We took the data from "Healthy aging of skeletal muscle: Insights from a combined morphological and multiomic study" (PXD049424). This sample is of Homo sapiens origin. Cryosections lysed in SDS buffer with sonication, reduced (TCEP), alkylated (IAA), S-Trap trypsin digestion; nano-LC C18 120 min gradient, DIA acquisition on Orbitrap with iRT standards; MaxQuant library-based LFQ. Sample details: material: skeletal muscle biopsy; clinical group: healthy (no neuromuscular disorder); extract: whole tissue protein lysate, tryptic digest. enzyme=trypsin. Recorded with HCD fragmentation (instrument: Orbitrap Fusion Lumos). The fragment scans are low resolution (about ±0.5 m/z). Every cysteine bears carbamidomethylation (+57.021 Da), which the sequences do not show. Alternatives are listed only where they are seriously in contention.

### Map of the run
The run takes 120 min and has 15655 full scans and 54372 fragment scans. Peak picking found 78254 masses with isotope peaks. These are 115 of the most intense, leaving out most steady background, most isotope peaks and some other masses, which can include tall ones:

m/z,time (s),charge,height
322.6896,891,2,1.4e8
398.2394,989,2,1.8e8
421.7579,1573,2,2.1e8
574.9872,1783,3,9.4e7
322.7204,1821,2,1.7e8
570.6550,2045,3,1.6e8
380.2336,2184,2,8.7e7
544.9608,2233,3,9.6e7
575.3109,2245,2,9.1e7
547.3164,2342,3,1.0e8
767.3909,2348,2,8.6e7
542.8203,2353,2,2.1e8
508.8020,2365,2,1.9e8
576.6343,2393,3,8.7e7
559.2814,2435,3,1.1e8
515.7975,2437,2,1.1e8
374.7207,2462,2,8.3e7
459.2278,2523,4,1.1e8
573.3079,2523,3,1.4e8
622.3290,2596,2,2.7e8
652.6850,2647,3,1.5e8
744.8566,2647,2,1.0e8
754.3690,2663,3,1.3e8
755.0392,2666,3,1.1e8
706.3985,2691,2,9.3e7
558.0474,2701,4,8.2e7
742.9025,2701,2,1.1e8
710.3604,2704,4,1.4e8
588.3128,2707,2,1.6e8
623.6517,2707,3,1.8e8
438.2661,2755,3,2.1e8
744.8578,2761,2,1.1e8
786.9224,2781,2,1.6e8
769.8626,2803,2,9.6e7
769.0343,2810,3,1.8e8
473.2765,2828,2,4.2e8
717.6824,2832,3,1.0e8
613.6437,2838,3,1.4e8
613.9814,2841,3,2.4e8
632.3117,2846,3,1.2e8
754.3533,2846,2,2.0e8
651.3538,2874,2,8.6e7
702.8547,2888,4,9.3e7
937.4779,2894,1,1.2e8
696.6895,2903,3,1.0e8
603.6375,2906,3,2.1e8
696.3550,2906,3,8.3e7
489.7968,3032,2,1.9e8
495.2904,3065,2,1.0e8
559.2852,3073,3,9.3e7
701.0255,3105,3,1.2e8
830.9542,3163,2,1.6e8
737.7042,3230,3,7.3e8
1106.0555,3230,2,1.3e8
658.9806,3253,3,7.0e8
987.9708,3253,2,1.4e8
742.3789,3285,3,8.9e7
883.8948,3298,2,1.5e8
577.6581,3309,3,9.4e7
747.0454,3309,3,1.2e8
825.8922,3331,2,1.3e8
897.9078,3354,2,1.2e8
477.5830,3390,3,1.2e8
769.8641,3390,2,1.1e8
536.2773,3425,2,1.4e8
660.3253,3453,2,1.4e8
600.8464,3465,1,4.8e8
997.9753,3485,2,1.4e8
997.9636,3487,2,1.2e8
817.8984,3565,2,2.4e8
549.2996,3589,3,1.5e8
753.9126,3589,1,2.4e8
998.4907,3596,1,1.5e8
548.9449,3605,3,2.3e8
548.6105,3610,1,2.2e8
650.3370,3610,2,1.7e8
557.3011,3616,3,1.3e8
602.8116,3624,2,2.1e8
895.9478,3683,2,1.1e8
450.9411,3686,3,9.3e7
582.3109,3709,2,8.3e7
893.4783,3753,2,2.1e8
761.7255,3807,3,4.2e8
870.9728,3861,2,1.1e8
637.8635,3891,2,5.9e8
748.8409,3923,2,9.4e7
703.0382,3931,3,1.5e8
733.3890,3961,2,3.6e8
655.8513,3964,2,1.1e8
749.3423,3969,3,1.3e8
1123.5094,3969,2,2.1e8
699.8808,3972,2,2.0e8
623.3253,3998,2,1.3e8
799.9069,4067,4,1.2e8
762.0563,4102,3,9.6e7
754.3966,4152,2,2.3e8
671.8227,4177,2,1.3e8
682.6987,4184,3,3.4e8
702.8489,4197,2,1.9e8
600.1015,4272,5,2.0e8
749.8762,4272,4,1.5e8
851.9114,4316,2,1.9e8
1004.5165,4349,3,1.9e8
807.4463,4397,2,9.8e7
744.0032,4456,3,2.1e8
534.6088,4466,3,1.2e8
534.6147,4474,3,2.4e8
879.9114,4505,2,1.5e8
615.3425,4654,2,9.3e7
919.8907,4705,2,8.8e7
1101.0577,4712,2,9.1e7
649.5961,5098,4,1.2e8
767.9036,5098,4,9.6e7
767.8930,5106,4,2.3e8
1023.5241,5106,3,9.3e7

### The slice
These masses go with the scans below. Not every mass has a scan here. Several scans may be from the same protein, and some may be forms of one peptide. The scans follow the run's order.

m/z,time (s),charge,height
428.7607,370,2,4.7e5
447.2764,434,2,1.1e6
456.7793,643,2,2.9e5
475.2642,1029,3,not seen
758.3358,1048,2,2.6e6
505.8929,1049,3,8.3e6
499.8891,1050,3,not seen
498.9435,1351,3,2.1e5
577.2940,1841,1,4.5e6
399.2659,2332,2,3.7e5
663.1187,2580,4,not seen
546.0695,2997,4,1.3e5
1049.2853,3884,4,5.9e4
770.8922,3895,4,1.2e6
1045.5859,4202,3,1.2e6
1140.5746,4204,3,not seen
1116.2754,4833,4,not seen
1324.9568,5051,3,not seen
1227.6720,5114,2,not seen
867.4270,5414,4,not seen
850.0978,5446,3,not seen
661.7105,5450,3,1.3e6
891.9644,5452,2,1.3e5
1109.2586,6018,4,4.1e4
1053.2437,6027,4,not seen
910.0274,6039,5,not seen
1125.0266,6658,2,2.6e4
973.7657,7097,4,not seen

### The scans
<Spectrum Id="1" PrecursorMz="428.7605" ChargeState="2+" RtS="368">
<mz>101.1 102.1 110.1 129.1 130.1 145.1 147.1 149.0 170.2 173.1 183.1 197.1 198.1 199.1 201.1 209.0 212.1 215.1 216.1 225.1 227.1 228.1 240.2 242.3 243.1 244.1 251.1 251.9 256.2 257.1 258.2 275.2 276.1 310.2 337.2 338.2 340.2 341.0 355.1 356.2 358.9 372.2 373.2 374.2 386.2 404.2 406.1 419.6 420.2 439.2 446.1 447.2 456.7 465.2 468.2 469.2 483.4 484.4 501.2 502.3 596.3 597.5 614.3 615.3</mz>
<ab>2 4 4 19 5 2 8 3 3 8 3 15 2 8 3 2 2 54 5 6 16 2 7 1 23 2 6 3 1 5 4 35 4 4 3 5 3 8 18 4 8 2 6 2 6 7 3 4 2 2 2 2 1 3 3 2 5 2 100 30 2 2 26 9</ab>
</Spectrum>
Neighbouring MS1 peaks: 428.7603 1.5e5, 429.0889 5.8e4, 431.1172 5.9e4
Peak identities:
m/z 102.1: a1
m/z 129.1: y1-H2O
m/z 147.1: y1
m/z 215.1: a2
m/z 225.1: b2-H2O
m/z 243.1: b2
m/z 257.1: y2-H2O
m/z 275.2: y2
m/z 338.2: b3-H2O
m/z 386.2: y3-H2O
m/z 404.2: y3
m/z 501.2: y4
m/z 502.3: y4 M+1
m/z 614.3: y5
m/z 615.3: y5 M+1
Top candidate: EIIPEKK 0.98

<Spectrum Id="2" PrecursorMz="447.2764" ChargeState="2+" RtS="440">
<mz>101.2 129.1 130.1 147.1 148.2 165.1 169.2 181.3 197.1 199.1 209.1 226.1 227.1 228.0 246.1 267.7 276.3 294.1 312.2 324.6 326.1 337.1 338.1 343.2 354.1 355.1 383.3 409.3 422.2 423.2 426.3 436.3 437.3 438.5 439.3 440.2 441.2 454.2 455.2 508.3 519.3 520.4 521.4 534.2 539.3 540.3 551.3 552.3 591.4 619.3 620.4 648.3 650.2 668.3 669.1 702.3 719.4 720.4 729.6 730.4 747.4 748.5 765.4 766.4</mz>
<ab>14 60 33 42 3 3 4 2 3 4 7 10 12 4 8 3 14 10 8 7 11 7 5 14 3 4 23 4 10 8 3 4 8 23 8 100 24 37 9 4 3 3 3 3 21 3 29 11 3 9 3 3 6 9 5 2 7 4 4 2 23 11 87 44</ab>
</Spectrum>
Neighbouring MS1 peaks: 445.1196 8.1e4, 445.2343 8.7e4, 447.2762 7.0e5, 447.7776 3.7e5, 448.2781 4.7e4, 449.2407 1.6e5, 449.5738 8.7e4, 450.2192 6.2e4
Peak identities:
m/z 101.2: a1
m/z 129.1: y1-H2O
m/z 147.1: y1
m/z 209.1: b2-NH3
m/z 226.1: b2
m/z 246.1: y2
m/z 276.3: b5²⁺
m/z 337.1: b3-H2O
m/z 343.2: y3
m/z 355.1: b3
m/z 383.3: y7²⁺
m/z 422.2: y4-H2O
m/z 426.3: a4
m/z 436.3: b4-H2O
m/z 437.3: b4-NH3
m/z 438.5: prec-H2O²⁺
m/z 440.2: y4
m/z 441.2: y4 M+1
m/z 454.2: b4
m/z 455.2: b4 M+1
m/z 534.2: b5-NH3
m/z 539.3: y5
m/z 540.3: y5 M+1
m/z 551.3: b5
m/z 552.3: b5 M+1
m/z 648.3: b6
m/z 668.3: y6
m/z 669.1: y6 M+1
m/z 719.4: a7
m/z 730.4: b7-NH3
m/z 747.4: b7
m/z 748.5: b7 M+1
m/z 765.4: y7
m/z 766.4: y7 M+1
Top candidate: KPEVPPVK 0.99

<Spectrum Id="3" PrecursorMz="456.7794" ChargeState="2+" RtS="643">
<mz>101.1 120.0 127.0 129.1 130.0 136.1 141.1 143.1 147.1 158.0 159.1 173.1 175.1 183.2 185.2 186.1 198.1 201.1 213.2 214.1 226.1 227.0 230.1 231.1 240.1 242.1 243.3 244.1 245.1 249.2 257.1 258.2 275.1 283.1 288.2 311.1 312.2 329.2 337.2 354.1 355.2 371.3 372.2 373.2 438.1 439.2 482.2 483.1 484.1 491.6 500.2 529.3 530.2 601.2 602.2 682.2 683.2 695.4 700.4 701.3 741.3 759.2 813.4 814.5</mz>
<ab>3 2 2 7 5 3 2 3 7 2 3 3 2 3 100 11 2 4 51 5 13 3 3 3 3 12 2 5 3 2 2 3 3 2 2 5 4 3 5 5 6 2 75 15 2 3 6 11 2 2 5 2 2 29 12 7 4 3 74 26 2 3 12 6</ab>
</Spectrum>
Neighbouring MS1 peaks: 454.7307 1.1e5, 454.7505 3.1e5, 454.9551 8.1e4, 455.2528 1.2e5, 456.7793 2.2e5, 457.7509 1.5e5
Peak identities:
m/z 129.1: y1-H2O
m/z 147.1: y1
m/z 185.2: a2
m/z 213.2: b2
m/z 258.2: y2-NH3
m/z 275.1: y2
m/z 354.1: y3-H2O
m/z 355.2: y3-NH3
m/z 372.2: y3
m/z 373.2: y3 M+1
m/z 482.2: y4-H2O
m/z 483.1: y4-NH3
m/z 484.1: y4-NH3 M+1
m/z 500.2: y4
m/z 601.2: y5
m/z 602.2: y5 M+1
m/z 700.4: y6
m/z 701.3: y6 M+1
m/z 813.4: y7
m/z 814.5: y7 M+1
Top candidate: VLVTQPQK 0.99

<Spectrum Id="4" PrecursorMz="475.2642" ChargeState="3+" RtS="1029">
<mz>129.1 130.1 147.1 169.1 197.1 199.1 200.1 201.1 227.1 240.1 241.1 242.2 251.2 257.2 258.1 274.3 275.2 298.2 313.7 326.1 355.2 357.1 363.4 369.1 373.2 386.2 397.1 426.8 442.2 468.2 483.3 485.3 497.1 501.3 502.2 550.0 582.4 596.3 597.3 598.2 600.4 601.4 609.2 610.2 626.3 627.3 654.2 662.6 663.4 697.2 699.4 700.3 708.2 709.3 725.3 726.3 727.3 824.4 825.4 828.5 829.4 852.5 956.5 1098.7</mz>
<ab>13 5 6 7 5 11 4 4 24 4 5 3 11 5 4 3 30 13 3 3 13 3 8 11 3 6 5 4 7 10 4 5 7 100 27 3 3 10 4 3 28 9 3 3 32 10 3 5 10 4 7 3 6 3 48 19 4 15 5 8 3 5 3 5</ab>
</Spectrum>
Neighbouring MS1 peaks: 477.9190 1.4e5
Peak identities:
m/z 129.1: y1-H2O
m/z 147.1: y1
m/z 169.1: a2
m/z 197.1: b2
m/z 199.1: b4²⁺
m/z 251.2: y4²⁺
m/z 257.2: y2-H2O
m/z 275.2: y2
m/z 298.2: a3
m/z 326.1: b3
m/z 369.1: a4
m/z 397.1: b4
m/z 468.2: b5
m/z 483.3: y4-H2O
m/z 501.3: y4
m/z 502.2: y4 M+1
m/z 550.0: y10²⁺
m/z 582.4: y5-H2O
m/z 596.3: b6
m/z 597.3: b6 M+1
m/z 600.4: y5
m/z 601.4: y5 M+1
m/z 699.4: y6
m/z 700.3: y6 M+1
m/z 725.3: b7
m/z 726.3: b7 M+1
m/z 824.4: b8
m/z 825.4: b8 M+1
m/z 828.5: y7
m/z 829.4: y7 M+1
m/z 956.5: y8
m/z 1098.7: y10
Top candidate: VPEAAQEVVPEKK 0.99

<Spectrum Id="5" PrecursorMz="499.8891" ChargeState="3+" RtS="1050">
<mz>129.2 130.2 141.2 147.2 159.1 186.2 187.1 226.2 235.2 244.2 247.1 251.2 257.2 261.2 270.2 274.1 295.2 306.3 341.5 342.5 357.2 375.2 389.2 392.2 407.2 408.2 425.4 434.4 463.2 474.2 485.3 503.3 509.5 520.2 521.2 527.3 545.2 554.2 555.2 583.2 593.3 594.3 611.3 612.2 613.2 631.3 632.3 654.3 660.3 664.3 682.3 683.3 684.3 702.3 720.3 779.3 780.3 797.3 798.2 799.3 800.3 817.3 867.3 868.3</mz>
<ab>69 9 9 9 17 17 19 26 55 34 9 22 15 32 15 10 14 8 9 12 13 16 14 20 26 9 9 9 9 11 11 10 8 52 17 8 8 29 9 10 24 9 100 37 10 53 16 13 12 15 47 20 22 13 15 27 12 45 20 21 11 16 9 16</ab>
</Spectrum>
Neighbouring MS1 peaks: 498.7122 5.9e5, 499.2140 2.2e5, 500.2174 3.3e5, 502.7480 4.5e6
Peak identities: nothing assigned
Top candidate: not identified

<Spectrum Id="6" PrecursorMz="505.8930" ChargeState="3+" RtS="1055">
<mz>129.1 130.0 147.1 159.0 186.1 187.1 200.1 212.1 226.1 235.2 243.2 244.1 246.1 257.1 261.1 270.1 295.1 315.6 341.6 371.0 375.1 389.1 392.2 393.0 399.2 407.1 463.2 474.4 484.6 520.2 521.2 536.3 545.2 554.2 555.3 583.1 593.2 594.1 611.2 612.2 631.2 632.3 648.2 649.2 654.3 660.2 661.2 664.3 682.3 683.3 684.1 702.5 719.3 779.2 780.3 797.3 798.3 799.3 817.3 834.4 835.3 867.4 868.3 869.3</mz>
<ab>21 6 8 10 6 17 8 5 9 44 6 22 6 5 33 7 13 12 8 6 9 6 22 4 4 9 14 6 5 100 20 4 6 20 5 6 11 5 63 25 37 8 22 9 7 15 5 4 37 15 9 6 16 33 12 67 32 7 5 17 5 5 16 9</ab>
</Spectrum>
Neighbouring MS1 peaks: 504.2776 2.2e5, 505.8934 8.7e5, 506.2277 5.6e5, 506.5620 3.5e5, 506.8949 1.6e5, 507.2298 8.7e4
Peak identities:
m/z 129.1: y1-H2O
m/z 147.1: y1
m/z 235.2: b2
m/z 243.2: y2-H2O
m/z 244.1: y2-NH3
m/z 261.1: y2
m/z 341.6: b7²⁺
m/z 389.1: b4-H2O
m/z 392.2: y3
m/z 393.0: y3 M+1
m/z 399.2: b8²⁺
m/z 407.1: b4
m/z 463.2: y4
m/z 520.2: y5
m/z 521.2: y5 M+1
m/z 554.2: b5
m/z 593.2: b6-H2O
m/z 594.1: b6-H2O M+1
m/z 611.2: b6
m/z 612.2: b6 M+1
m/z 648.2: y6
m/z 649.2: y6 M+1
m/z 664.3: b7-H2O
m/z 682.3: b7
m/z 683.3: b7 M+1
m/z 719.3: y7
m/z 797.3: b8
m/z 798.3: b8 M+1
m/z 817.3: y8-NH3
m/z 834.4: y8
m/z 835.3: y8 M+1
m/z 868.3: b9
m/z 869.3: b9 M+1
Top candidate: HPGDFGADAQGAMNK 0.99

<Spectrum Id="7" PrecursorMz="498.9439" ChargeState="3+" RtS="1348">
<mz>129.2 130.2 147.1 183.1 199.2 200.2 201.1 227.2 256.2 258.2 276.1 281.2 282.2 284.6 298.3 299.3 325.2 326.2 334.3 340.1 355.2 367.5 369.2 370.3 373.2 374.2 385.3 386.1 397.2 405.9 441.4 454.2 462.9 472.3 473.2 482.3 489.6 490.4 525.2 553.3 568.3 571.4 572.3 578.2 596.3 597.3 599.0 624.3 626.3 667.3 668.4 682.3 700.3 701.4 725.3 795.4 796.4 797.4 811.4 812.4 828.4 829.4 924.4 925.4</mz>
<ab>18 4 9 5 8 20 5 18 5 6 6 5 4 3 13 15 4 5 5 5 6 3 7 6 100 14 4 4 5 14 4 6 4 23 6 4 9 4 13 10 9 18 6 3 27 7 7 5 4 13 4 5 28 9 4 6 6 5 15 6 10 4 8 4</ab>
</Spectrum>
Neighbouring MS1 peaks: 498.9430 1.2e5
Peak identities:
m/z 129.2: y1-H2O
m/z 147.1: y1
m/z 183.1: b2-NH3
m/z 200.2: b2
m/z 258.2: y2-H2O
m/z 276.1: y2
m/z 281.2: b3-H2O
m/z 299.3: b3
m/z 334.3: b7²⁺
m/z 355.2: y3-H2O
m/z 373.2: y3
m/z 374.2: y3 M+1
m/z 405.9: y7-H2O²⁺
m/z 462.9: b9²⁺
m/z 472.3: y4
m/z 473.2: y4 M+1
m/z 525.2: b5
m/z 568.3: a6
m/z 571.4: y5
m/z 572.3: y5 M+1
m/z 596.3: b6
m/z 597.3: b6 M+1
m/z 599.0: y11²⁺
m/z 667.3: b7
m/z 668.4: b7 M+1
m/z 682.3: y6-H2O
m/z 700.3: y6
m/z 701.4: y6 M+1
m/z 795.4: b8
m/z 811.4: y7-NH3
m/z 812.4: y7-NH3 M+1
m/z 828.4: y7
m/z 829.4: y7 M+1
m/z 924.4: b9
m/z 925.4: b9 M+1
Top candidate: AKVPEAAQEVVPEK 0.99

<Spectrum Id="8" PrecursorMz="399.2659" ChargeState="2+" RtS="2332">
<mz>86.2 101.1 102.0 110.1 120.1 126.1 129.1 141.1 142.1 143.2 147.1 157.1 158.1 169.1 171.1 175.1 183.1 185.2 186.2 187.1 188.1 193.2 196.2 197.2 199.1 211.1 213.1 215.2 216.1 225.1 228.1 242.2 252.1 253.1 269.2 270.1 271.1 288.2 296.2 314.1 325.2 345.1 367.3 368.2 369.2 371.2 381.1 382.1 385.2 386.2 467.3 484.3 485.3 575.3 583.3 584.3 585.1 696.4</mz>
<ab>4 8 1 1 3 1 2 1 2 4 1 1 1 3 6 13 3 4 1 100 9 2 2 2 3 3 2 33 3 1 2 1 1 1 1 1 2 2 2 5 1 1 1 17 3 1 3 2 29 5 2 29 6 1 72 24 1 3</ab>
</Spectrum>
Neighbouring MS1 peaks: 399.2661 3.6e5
Peak identities:
m/z 86.2: Imm-L/I
m/z 175.1: y1
m/z 187.1: a2
m/z 197.2: b2-H2O
m/z 215.2: b2
m/z 271.1: y2-NH3
m/z 314.1: b3
m/z 368.2: y3-NH3
m/z 369.2: y3-NH3 M+1
m/z 385.2: y3
m/z 386.2: y3 M+1
m/z 484.3: y4
m/z 485.3: y4 M+1
m/z 583.3: y5
m/z 584.3: y5 M+1
m/z 696.4: y6
Top candidate: TLVVPLR 0.99

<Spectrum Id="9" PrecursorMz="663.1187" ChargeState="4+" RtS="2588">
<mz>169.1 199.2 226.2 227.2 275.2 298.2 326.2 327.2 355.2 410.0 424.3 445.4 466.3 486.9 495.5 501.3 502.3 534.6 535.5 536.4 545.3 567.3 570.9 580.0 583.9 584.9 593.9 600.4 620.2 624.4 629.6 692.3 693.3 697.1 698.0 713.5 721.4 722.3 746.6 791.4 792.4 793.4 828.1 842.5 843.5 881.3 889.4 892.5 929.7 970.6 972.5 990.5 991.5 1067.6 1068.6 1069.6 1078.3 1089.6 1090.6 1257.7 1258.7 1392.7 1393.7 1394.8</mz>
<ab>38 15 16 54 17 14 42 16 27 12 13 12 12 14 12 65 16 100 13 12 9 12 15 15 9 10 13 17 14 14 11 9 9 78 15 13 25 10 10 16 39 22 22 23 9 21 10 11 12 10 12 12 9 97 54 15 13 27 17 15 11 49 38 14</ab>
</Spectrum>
Peak identities:
m/z 169.1: b2
m/z 275.2: y2
m/z 445.4: b9²⁺
m/z 501.3: y4
m/z 502.3: y4 M+1
m/z 534.6: y9²⁺
m/z 570.9: b12-H2O²⁺
m/z 580.0: b12²⁺
m/z 583.9: y10²⁺
m/z 600.4: y5
m/z 620.2: y17³⁺ or b13-H2O²⁺
m/z 629.6: b13²⁺
m/z 697.1: y12²⁺
m/z 713.5: y6
m/z 721.4: b7
m/z 722.3: b7 M+1
m/z 746.6: y13²⁺
m/z 792.4: b8
m/z 793.4: b8 M+1
m/z 828.1: y23³⁺
m/z 842.5: y7
m/z 843.5: y7 M+1
m/z 881.3: y16²⁺
m/z 889.4: b9
m/z 929.7: y17²⁺
m/z 970.6: y8
m/z 1067.6: y9
m/z 1068.6: y9 M+1
m/z 1078.3: y20²⁺
m/z 1257.7: b13
m/z 1258.7: b13 M+1
m/z 1392.7: y12
m/z 1393.7: y12 M+1
Top candidate: APPTKPEAPPATVPEVPQEIVPEKK 0.99

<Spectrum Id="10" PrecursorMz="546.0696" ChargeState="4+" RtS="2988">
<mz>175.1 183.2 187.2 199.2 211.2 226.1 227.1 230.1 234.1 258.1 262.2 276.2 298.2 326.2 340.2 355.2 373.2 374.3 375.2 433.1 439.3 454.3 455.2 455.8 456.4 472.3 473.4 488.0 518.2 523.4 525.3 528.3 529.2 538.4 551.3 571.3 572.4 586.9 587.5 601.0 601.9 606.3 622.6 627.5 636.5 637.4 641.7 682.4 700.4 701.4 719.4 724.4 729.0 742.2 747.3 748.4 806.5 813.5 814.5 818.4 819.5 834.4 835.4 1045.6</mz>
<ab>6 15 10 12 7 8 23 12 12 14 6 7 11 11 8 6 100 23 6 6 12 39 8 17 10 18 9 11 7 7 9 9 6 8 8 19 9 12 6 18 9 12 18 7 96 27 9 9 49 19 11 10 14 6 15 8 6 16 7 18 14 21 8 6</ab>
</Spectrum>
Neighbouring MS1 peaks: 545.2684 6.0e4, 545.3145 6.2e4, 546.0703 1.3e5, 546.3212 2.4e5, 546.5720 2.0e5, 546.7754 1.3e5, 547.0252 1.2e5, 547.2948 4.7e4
Compared with scan 2, the neutral mass is about 1287.71 Da heavier. The peaks in common include scan 2's b2, b4, b5 and b7.
Peak identities:
m/z 187.2: y3²⁺
m/z 226.1: b2
m/z 276.2: y2
m/z 373.2: y3
m/z 454.3: b4
m/z 455.2: b4 M+1
m/z 455.8: y8²⁺
m/z 472.3: y4
m/z 488.0: b9²⁺
m/z 523.4: a5
m/z 551.3: b5
m/z 571.3: y5
m/z 572.4: y5 M+1
m/z 601.0: b11²⁺
m/z 627.5: b12-H2O²⁺
m/z 636.5: b12²⁺
m/z 682.4: y6-H2O
m/z 700.4: y6
m/z 701.4: y6 M+1
m/z 719.4: a7
m/z 747.3: b7
m/z 748.4: b7 M+1
m/z 813.5: y7
m/z 814.5: y7 M+1
Top candidate: KPEVPPVKVPEAPIEVVPEK 0.99

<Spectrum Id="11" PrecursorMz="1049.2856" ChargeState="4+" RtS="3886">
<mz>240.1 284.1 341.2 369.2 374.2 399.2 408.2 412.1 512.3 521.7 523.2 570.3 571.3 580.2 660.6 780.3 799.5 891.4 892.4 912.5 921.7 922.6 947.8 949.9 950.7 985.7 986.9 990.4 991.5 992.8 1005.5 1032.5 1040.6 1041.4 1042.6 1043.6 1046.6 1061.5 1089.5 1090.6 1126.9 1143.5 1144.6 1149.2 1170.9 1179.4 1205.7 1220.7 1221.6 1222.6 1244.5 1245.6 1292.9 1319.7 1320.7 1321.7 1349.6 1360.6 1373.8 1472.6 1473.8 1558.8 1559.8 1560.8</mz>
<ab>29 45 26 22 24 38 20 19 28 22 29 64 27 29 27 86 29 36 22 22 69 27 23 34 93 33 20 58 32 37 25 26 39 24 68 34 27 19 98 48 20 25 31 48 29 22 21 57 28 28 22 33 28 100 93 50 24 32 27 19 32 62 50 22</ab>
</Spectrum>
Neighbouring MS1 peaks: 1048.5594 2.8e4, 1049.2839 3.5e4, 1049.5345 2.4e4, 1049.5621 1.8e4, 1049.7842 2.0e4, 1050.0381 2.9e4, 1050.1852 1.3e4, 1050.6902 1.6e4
Peak identities:
m/z 374.2: y3
m/z 570.3: y5
m/z 571.3: y5 M+1
m/z 799.5: y7
m/z 891.4: b7
m/z 892.4: b7 M+1
m/z 912.5: y8
m/z 921.7: y17²⁺
m/z 985.7: y19²⁺
m/z 990.4: b8
m/z 991.5: b8 M+1
m/z 1042.6: y9-NH3
m/z 1043.6: y9-NH3 M+1
m/z 1061.5: a9
m/z 1089.5: b9
m/z 1090.6: b9 M+1
m/z 1205.7: y10-NH3
m/z 1222.6: y10
m/z 1319.7: y11
m/z 1320.7: y11 M+1
m/z 1558.8: y14
m/z 1559.8: y14 M+1
Top candidate: RFVESR(+0.98)DVVMTDTSLTEEQAGPGEPAAPYFITKPVVQK 0.40

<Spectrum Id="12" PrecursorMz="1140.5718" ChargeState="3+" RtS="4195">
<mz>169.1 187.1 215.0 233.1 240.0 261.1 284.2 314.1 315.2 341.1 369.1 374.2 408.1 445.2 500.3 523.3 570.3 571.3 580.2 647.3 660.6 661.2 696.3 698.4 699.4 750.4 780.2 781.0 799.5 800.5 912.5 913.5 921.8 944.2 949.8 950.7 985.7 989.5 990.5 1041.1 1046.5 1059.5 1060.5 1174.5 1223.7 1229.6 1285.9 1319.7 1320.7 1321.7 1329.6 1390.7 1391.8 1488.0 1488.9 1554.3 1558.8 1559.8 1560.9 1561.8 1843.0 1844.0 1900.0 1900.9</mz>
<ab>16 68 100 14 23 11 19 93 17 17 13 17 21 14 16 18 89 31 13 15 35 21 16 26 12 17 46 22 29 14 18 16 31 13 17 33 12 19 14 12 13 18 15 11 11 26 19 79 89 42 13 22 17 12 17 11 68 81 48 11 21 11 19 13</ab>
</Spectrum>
Peak identities:
m/z 187.1: a2
m/z 215.0: b2
m/z 314.1: b3
m/z 445.2: b4
m/z 571.3: y5
m/z 661.2: b6
m/z 696.3: y12²⁺
m/z 699.4: y6
m/z 800.5: y7
m/z 913.5: y8
m/z 921.8: y17²⁺ or b18-H2O²⁺
m/z 950.7: y18²⁺
m/z 1041.1: y20-H2O²⁺
m/z 1174.5: b11-H2O
m/z 1223.7: y10
m/z 1229.6: y23²⁺
m/z 1320.7: y11
m/z 1321.7: y11 M+1
m/z 1329.6: y25²⁺
m/z 1391.8: y12
m/z 1488.0: y28²⁺
m/z 1559.8: y14
m/z 1560.9: y14 M+1
m/z 1843.0: y17
m/z 1844.0: y17 M+1
m/z 1900.0: y18
m/z 1900.9: y18 M+1
Top candidate: DVVMTDTSLTEEQAGPGEPAAPYFITKPVVQ(+0.98)K 0.30; or DVVMTDTSLTEEQ(+0.98)AGPGEPAAPYFITKPVVQK 0.05
The site of the modification is ambiguous.

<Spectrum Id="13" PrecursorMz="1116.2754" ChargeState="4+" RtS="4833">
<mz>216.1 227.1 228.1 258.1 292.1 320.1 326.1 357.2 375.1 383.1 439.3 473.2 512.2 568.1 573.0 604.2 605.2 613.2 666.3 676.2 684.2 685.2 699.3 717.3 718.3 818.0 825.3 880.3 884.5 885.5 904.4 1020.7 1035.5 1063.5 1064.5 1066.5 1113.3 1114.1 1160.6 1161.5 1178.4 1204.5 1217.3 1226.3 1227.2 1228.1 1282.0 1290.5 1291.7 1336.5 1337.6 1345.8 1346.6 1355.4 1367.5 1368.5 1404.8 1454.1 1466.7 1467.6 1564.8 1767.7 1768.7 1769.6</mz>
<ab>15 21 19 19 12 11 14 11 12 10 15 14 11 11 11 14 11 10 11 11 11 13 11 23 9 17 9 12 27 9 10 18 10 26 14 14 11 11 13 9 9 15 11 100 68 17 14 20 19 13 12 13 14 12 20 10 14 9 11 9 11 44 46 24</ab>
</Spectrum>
Peak identities:
m/z 216.1: b2
m/z 258.1: y2-H2O
m/z 326.1: b3-H2O
m/z 439.3: y3
m/z 473.2: b4
m/z 568.1: y4
m/z 604.2: b5
m/z 699.3: b6-H2O
m/z 717.3: b6
m/z 718.3: b6 M+1
m/z 825.3: y6
m/z 880.3: b7
m/z 884.5: y14²⁺
m/z 1063.5: y18²⁺
m/z 1113.3: y19²⁺
m/z 1204.5: y9
m/z 1290.5: y22²⁺
m/z 1367.5: y10
m/z 1368.5: y10 M+1
m/z 1466.7: y11
m/z 1467.6: y11 M+1
m/z 1767.7: y14
m/z 1768.7: y14 M+1
Top candidate: SQQEMLYQTQ(+0.98)VTAFVQEPKVGETAPGFVYSEYEKEYEK 0.25; or SQQEMLYQ(+0.98)TQVTAFVQEPKVGETAPGFVYSEYEKEYEK 0.25; or SQQEMLYQTQVTAFVQEPKVGETAPGFVYSEYEKEYEK as its M+1 isotope 0.25; or SQQEMLYQTQVTAFVQ(+0.98)EPKVGETAPGFVYSEYEKEYEK 0.15
Either deamidation, or the instrument picked a heavier isotope.

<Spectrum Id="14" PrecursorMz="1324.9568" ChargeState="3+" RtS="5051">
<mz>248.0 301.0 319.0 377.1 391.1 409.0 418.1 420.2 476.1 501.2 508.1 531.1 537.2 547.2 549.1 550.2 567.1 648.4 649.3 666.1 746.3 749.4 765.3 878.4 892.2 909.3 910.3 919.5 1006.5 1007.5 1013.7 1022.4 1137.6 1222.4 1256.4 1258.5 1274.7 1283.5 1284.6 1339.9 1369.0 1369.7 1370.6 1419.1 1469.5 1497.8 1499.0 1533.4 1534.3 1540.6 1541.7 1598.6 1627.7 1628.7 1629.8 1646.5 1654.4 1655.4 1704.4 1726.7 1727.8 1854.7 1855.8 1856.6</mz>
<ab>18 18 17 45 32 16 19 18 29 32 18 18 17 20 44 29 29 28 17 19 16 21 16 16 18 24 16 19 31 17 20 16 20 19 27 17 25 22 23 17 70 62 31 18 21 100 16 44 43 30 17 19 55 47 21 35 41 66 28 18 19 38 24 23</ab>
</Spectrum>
Peak identities:
m/z 377.1: y3
m/z 409.0: b3
m/z 476.1: y4
m/z 547.2: y5
m/z 549.1: b5-H2O
m/z 567.1: b5
m/z 648.4: y6
m/z 666.1: b6
m/z 749.4: y7
m/z 878.4: y8
m/z 892.2: b8-NH3
m/z 909.3: b8
m/z 910.3: b8 M+1
m/z 1006.5: y9
m/z 1007.5: y9 M+1
m/z 1022.4: y28³⁺
m/z 1274.7: y22²⁺
m/z 1369.0: y24²⁺
m/z 1540.6: y13
m/z 1541.7: y13 M+1
m/z 1627.7: y14
m/z 1628.7: y14 M+1
m/z 1654.4: y30²⁺
m/z 1726.7: y15
m/z 1727.8: y15 M+1
m/z 1854.7: y16
m/z 1855.8: y16 M+1
Top candidate: FTCSAVNEAGTVSTSCYLAVQVSEEFEKETTAVTEK 0.90

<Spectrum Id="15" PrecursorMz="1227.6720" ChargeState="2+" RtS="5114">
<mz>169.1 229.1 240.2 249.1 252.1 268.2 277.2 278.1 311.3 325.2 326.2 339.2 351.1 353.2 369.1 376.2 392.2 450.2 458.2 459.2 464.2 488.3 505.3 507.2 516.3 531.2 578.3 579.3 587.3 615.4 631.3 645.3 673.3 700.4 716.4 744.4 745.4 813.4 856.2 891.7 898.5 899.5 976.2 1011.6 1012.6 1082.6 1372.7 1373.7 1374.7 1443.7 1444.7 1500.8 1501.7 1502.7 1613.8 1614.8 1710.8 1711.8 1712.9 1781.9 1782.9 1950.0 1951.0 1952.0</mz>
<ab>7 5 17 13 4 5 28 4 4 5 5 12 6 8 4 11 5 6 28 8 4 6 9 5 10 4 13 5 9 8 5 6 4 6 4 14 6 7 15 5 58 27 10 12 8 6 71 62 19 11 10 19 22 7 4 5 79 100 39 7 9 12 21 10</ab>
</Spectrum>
Peak identities:
m/z 249.1: a2
m/z 277.2: b2
m/z 376.2: b3
m/z 458.2: y4
m/z 459.2: y4 M+1
m/z 488.3: b4-NH3
m/z 505.3: b4
m/z 587.3: y5
m/z 645.3: a6
m/z 673.3: b6
m/z 700.4: y6
m/z 716.4: a7
m/z 744.4: b7
m/z 745.4: b7 M+1
m/z 813.4: a8
m/z 856.2: y16²⁺
m/z 891.7: y17²⁺
m/z 898.5: y8
m/z 899.5: y8 M+1
m/z 1011.6: y9 or b10
m/z 1082.6: b11
m/z 1372.7: y12
m/z 1373.7: y12 M+1
m/z 1443.7: y13 or b14
m/z 1500.8: y14
m/z 1613.8: y15
m/z 1614.8: y15 M+1
m/z 1710.8: y16
m/z 1711.8: y16 M+1
m/z 1781.9: y17
m/z 1782.9: y17 M+1
m/z 1950.0: y19
Top candidate: LYVEPAAPLGAPTYIPTLEPVSR 0.99

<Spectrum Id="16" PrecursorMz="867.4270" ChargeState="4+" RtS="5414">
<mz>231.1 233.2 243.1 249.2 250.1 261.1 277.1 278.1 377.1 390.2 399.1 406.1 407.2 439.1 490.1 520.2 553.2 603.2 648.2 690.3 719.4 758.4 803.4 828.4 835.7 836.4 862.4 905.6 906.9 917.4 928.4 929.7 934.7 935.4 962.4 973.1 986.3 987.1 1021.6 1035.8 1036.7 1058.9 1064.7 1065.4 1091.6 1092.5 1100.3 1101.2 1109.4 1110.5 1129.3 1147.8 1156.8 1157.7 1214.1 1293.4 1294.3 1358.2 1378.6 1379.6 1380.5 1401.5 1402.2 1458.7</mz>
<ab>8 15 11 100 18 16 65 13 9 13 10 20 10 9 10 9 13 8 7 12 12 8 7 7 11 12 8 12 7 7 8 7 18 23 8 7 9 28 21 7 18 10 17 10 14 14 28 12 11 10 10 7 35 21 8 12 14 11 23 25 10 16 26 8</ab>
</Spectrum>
Against scan 6, the neutral mass is about 1951.02 Da heavier. Recurring here: scan 6's y2, y5, y6 and y7.
Peak identities:
m/z 243.1: y2-H2O
m/z 249.2: a2
m/z 261.1: y2
m/z 277.1: b2
m/z 406.1: b3
m/z 520.2: y5
m/z 553.2: b4
m/z 648.2: y6
m/z 719.4: y7
m/z 758.4: y15²⁺
m/z 835.7: b21³⁺
m/z 962.4: y10
m/z 986.3: y19²⁺
m/z 1100.3: y21²⁺
m/z 1109.4: y11
m/z 1156.8: y22²⁺
m/z 1293.4: y24²⁺
m/z 1378.6: y14 or b11-H2O
m/z 1379.6: b11-NH3
m/z 1380.5: b11-NH3 M+1
Top candidate: YLEFISECIIQVLQSKHPGDFGADAQGAMNK 0.99

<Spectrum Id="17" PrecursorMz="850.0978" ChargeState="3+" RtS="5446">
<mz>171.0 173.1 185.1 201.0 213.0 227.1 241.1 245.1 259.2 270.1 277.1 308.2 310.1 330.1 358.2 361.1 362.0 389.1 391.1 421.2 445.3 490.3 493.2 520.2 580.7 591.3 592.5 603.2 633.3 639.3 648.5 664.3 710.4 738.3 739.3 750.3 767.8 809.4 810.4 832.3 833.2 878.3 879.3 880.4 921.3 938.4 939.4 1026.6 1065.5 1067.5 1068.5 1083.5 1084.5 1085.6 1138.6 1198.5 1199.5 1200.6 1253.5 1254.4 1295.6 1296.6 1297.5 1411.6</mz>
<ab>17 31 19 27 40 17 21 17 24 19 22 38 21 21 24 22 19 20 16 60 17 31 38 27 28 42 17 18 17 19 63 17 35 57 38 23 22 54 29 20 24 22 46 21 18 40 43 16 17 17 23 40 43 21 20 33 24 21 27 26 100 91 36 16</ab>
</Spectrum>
Peak identities:
m/z 171.0: b2
m/z 308.2: b3
m/z 361.1: y3
m/z 421.2: b4
m/z 490.3: y4
m/z 520.2: b5
m/z 591.3: b6
m/z 592.5: b6 M+1
m/z 603.2: y5
m/z 639.3: y11-H2O²⁺
m/z 648.5: y11²⁺
m/z 710.4: a7
m/z 738.3: b7
m/z 750.3: y6
m/z 809.4: b8
m/z 810.4: b8 M+1
m/z 879.3: y7
m/z 880.4: y7 M+1
m/z 938.4: b9
m/z 1026.6: y8
m/z 1065.5: y9-H2O
m/z 1067.5: b10
m/z 1083.5: y9
m/z 1138.6: b11
m/z 1198.5: y10
m/z 1199.5: y10 M+1
m/z 1253.5: b12
m/z 1254.4: b12 M+1
m/z 1295.6: y11
m/z 1296.6: y11 M+1
Top candidate: GIHIVAFAEEADPDGFEFLETLK 0.99

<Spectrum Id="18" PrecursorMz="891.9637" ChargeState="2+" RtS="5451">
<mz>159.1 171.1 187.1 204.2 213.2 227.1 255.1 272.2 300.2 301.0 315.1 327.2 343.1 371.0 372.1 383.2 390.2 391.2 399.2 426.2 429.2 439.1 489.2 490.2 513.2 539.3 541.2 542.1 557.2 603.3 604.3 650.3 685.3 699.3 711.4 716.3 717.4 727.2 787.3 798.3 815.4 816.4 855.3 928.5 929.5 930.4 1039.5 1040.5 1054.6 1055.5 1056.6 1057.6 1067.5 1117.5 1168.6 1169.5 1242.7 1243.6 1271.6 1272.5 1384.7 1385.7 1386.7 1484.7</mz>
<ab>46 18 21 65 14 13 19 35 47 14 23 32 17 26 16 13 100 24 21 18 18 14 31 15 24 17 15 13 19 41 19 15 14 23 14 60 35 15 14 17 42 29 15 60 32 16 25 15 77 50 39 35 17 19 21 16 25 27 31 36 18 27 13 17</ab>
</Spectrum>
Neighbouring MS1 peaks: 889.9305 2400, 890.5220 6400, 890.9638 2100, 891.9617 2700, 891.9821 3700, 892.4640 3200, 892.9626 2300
Peak identities:
m/z 159.1: Imm-W
m/z 171.1: b2
m/z 187.1: y2-NH3
m/z 204.2: y2
m/z 390.2: y3
m/z 391.2: y3 M+1
m/z 489.2: y4
m/z 513.2: a6
m/z 541.2: b6
m/z 603.3: y5
m/z 604.3: y5 M+1
m/z 699.3: a7
m/z 716.3: y6
m/z 717.4: y6 M+1
m/z 727.2: b7
m/z 815.4: y7
m/z 855.3: b8
m/z 928.5: y8
m/z 929.5: y8 M+1
m/z 1039.5: y9-NH3 or a10
m/z 1056.6: y9
m/z 1067.5: b10
m/z 1242.7: y10
Top candidate: GLSD(-18.01)GEWQLVLNVWGK 0.60; or GLS(-18.01)DGEWQLVLNVWGK 0.20; or GLSDGE(-18.01)WQLVLNVWGK 0.10
The site of the modification is ambiguous.

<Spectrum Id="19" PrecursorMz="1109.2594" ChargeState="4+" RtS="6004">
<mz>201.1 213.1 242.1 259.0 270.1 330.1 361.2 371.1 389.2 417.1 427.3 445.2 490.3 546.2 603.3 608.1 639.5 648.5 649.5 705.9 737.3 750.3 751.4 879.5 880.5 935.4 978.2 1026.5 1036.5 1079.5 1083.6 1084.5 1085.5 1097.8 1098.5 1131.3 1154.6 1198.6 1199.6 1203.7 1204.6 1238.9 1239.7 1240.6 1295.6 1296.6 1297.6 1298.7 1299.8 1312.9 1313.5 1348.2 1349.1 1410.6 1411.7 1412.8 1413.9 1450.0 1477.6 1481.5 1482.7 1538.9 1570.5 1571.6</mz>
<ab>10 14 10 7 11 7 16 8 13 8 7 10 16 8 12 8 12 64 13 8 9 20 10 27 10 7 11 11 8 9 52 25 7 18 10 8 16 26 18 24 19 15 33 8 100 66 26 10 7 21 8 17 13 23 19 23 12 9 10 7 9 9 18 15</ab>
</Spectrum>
Against scan 17, this peptide measures about 1885.74 Da heavier. The peaks in common include that scan's y5, y6, y7, y8, y9, y10, y11 and y11²⁺.
Peak identities:
m/z 242.1: b2
m/z 361.2: y3
m/z 490.3: y4
m/z 603.3: y5
m/z 648.5: y11²⁺
m/z 705.9: y12²⁺
m/z 750.3: y6
m/z 751.4: y6 M+1
m/z 879.5: y7
m/z 880.5: y7 M+1
m/z 1026.5: y8
m/z 1079.5: b9
m/z 1083.6: y9
m/z 1084.5: y9 M+1
m/z 1198.6: y10
m/z 1199.6: y10 M+1
m/z 1203.7: b20²⁺
m/z 1238.9: b21²⁺
m/z 1295.6: y11
m/z 1296.6: y11 M+1
m/z 1312.9: b22²⁺
m/z 1348.2: b23²⁺
m/z 1410.6: y12
m/z 1411.7: y12 M+1
m/z 1412.8: b24²⁺
m/z 1477.6: b25²⁺
m/z 1570.5: b27²⁺
Top candidate: LKPESMYETWEDDM(+15.99)DGIHIVAFAEEADPDGFEFLETLK 0.90; or LKPESM(+15.99)YETWEDDMDGIHIVAFAEEADPDGFEFLETLK 0.05
The site of the modification is ambiguous.

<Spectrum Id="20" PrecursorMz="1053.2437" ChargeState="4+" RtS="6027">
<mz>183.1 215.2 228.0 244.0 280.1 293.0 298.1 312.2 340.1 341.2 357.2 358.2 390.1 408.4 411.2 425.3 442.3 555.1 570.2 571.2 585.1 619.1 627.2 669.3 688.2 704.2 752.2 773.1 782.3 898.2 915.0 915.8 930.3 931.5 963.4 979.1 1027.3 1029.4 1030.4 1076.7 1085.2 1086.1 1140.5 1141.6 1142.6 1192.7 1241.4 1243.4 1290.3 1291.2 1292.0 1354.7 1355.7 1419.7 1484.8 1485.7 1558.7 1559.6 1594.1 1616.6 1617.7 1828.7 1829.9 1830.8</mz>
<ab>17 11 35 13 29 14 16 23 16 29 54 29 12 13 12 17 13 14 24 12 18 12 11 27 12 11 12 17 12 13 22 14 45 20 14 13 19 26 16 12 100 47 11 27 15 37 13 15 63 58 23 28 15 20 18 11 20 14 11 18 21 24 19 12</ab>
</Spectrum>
Peak identities:
m/z 228.0: b2
m/z 312.2: y2
m/z 340.1: b3-NH3
m/z 357.2: b3
m/z 442.3: a4
m/z 570.2: y4
m/z 585.1: b5
m/z 669.3: y5
m/z 704.2: a6
m/z 930.3: y7
m/z 979.1: y16²⁺
m/z 1029.4: y8
m/z 1030.4: y8 M+1
m/z 1085.2: y18²⁺
m/z 1141.6: y19²⁺
m/z 1290.3: y22²⁺
m/z 1354.7: y23²⁺
m/z 1484.8: y25²⁺
m/z 1558.7: y26²⁺
m/z 1594.1: y27²⁺
m/z 1616.6: y13
m/z 1617.7: y13 M+1
m/z 1828.7: y15
m/z 1829.9: y15 M+1
Top candidate: LNEIDFYEAFMEEPVTIPDKPN(+0.98)SEEEIVNFVEEHR 0.80; or LNEIDFYEAFMEEPVTIPDKPNSEEEIVN(+0.98)FVEEHR 0.05
The site of the modification is ambiguous.

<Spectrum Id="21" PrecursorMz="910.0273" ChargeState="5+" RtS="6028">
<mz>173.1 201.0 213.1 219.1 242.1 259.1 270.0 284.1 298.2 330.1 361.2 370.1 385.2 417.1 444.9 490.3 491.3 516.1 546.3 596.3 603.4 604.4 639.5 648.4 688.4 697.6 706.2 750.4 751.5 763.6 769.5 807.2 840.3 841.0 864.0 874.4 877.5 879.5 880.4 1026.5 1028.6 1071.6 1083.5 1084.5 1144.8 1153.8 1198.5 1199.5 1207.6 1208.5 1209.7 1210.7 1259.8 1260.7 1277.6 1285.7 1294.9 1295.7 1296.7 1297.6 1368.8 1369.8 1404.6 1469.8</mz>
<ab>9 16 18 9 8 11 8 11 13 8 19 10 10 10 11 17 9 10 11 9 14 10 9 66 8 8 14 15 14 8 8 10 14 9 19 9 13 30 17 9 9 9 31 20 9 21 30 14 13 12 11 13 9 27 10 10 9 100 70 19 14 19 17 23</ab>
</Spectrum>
Compared with scan 17, the neutral mass is about 1997.83 Da heavier. The peaks in common include that scan's y5, y6, y7, y8, y9, y10, y11 and y11²⁺.
Peak identities:
m/z 361.2: y3
m/z 370.1: b3
m/z 490.3: y4
m/z 596.3: b5
m/z 603.4: y5
m/z 648.4: y11²⁺
m/z 697.6: b11²⁺
m/z 750.4: y6
m/z 769.5: b19³⁺
m/z 840.3: b21³⁺
m/z 864.0: b22³⁺
m/z 879.5: y7
m/z 880.4: y7 M+1
m/z 1026.5: y8
m/z 1028.6: b17²⁺
m/z 1083.5: y9
m/z 1084.5: y9 M+1
m/z 1153.8: b19²⁺
m/z 1198.5: y10
m/z 1199.5: y10 M+1
m/z 1207.6: b10
m/z 1208.5: b10 M+1
m/z 1259.8: b21²⁺
m/z 1295.7: y11
m/z 1296.7: y11 M+1
m/z 1368.8: b23²⁺
m/z 1404.6: b24²⁺
Top candidate: KLKPESMYETWEDDMDGIHIVAFAEEADPDGFEFLETLK 0.99

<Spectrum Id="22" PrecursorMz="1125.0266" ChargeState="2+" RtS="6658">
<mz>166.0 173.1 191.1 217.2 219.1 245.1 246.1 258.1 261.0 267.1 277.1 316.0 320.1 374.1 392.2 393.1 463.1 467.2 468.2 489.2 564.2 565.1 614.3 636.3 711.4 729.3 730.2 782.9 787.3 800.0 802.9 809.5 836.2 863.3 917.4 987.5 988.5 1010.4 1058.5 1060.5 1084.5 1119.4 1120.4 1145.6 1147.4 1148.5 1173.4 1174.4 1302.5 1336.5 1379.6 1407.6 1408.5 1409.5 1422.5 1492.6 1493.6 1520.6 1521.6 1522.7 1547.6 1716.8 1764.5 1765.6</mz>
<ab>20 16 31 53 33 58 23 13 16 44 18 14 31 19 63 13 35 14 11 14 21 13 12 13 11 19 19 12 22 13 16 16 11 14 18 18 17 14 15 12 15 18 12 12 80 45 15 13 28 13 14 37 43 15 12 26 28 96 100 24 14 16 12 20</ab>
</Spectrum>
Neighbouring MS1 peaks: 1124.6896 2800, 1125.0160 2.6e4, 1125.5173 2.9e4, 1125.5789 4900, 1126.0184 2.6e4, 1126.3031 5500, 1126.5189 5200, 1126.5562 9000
Peak identities:
m/z 166.0: y1
m/z 191.1: a2
m/z 219.1: b2
m/z 267.1: y2
m/z 320.1: a3
m/z 463.1: b4
m/z 467.2: y4-H2O
m/z 614.3: y5-H2O
m/z 729.3: y6
m/z 809.5: b14²⁺
m/z 863.3: b8
m/z 987.5: y8-H2O
m/z 1010.4: b9
m/z 1084.5: y9-H2O
m/z 1119.4: a10
m/z 1147.4: b10
m/z 1148.5: b10 M+1
m/z 1407.6: b12
m/z 1492.6: a13
m/z 1520.6: b13
m/z 1521.6: b13 M+1
Top candidate: AFEDAAEEFHPYIPFFATF 0.90

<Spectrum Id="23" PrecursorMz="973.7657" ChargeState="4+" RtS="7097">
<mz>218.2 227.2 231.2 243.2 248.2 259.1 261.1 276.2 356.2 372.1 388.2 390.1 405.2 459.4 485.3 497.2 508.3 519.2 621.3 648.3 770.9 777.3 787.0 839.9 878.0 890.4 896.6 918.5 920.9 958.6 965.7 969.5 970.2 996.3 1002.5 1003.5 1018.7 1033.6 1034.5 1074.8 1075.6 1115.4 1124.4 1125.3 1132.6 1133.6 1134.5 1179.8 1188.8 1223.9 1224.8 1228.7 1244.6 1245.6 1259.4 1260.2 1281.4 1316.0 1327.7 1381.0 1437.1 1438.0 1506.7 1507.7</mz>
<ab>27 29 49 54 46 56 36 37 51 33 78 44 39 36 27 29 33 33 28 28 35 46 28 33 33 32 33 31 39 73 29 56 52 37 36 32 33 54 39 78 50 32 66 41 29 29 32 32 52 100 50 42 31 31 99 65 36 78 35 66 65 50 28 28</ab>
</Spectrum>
Peak identities:
m/z 218.2: y2
m/z 248.2: a2
m/z 276.2: b2
m/z 388.2: y4
m/z 405.2: b3
m/z 459.4: y5
m/z 648.3: b5-NH3
m/z 839.9: y25³⁺
m/z 918.5: y9
m/z 958.6: y28³⁺
m/z 969.5: prec-H2O⁴⁺
m/z 1033.6: y10
m/z 1034.5: y10 M+1
m/z 1074.8: y21²⁺
m/z 1124.4: y22²⁺
m/z 1132.6: y11
m/z 1223.9: y24²⁺
m/z 1259.4: y25²⁺
m/z 1316.0: y26²⁺
m/z 1381.0: b25²⁺
m/z 1437.1: y28²⁺
m/z 1506.7: y15
m/z 1507.7: y15 M+1
Top candidate: QFEMEELILELAAQVLEDKGVGFGLVDSEKDAAVAK 0.90

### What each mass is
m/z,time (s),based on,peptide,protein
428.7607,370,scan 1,EIIPEKK,a variant or close relative of TTN
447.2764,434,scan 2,KPEVPPVK,a variant or close relative of TTN
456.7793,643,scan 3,VLVTQPQK,a variant or close relative of TTN
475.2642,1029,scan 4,VPEAAQEVVPEKK,a variant or close relative of TTN
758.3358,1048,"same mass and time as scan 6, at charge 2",HPGDFGADAQGAMNK,MB
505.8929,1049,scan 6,HPGDFGADAQGAMNK,MB
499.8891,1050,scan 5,unassigned,-
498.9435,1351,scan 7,AKVPEAAQEVVPEK,a variant or close relative of TTN
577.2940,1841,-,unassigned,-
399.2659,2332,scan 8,TLVVPLR,a variant or close relative of TTN
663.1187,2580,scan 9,APPTKPEAPPATVPEVPQEIVPEKK,a variant or close relative of TTN
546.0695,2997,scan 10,KPEVPPVKVPEAPIEVVPEK,a variant or close relative of TTN
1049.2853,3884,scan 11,RFVESR(+0.98)DVVMTDTSLTEEQAGPGEPAAPYFITKPVVQK (only a guess),"TTN, if the peptide is right"
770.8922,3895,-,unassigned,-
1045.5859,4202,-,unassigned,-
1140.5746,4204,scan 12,DVVMTDTSLTEEQAGPGEPAAPYFITKPVVQ(+0.98)K (only a guess),"TTN, if the peptide is right"
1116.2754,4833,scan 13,SQQEMLYQTQ(+0.98)VTAFVQEPKVGETAPGFVYSEYEKEYEK (uncertain),TTN
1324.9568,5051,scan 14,FTCSAVNEAGTVSTSCYLAVQVSEEFEKETTAVTEK,TTN
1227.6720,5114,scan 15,LYVEPAAPLGAPTYIPTLEPVSR,TTN
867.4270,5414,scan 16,YLEFISECIIQVLQSKHPGDFGADAQGAMNK,MB
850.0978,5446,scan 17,GIHIVAFAEEADPDGFEFLETLK,CASQ1
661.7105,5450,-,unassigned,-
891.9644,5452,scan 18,GLSD(-18.01)GEWQLVLNVWGK (site uncertain),MB
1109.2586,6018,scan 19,LKPESMYETWEDDM(+15.99)DGIHIVAFAEEADPDGFEFLETLK (site uncertain),CASQ1
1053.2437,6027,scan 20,LNEIDFYEAFMEEPVTIPDKPN(+0.98)SEEEIVNFVEEHR (site uncertain),CASQ1
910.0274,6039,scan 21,KLKPESMYETWEDDMDGIHIVAFAEEADPDGFEFLETLK,CASQ1
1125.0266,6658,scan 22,AFEDAAEEFHPYIPFFATF,CASQ1
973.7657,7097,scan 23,QFEMEELILELAAQVLEDKGVGFGLVDSEKDAAVAK,CASQ1

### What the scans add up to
- Scans 1, 2, 3, 4, 7, 8, 9, 10, 13, 14 and 15: 11 peptides of Titin (TTN, Q8WZ42) or of its close relatives. Scans 11 and 12 may belong here too.
- Scans 6, 16 and 18: 3 peptides of Myoglobin (MB, P02144). These scans cover residues 2-17 and 104-134 of its 154 residues.
- Scans 17, 19, 20, 21, 22 and 23: 6 peptides of Calsequestrin-1 (CASQ1, P31415). These scans cover residues 84-119, 196-214, 226-260 and 266-304 of its 396 residues.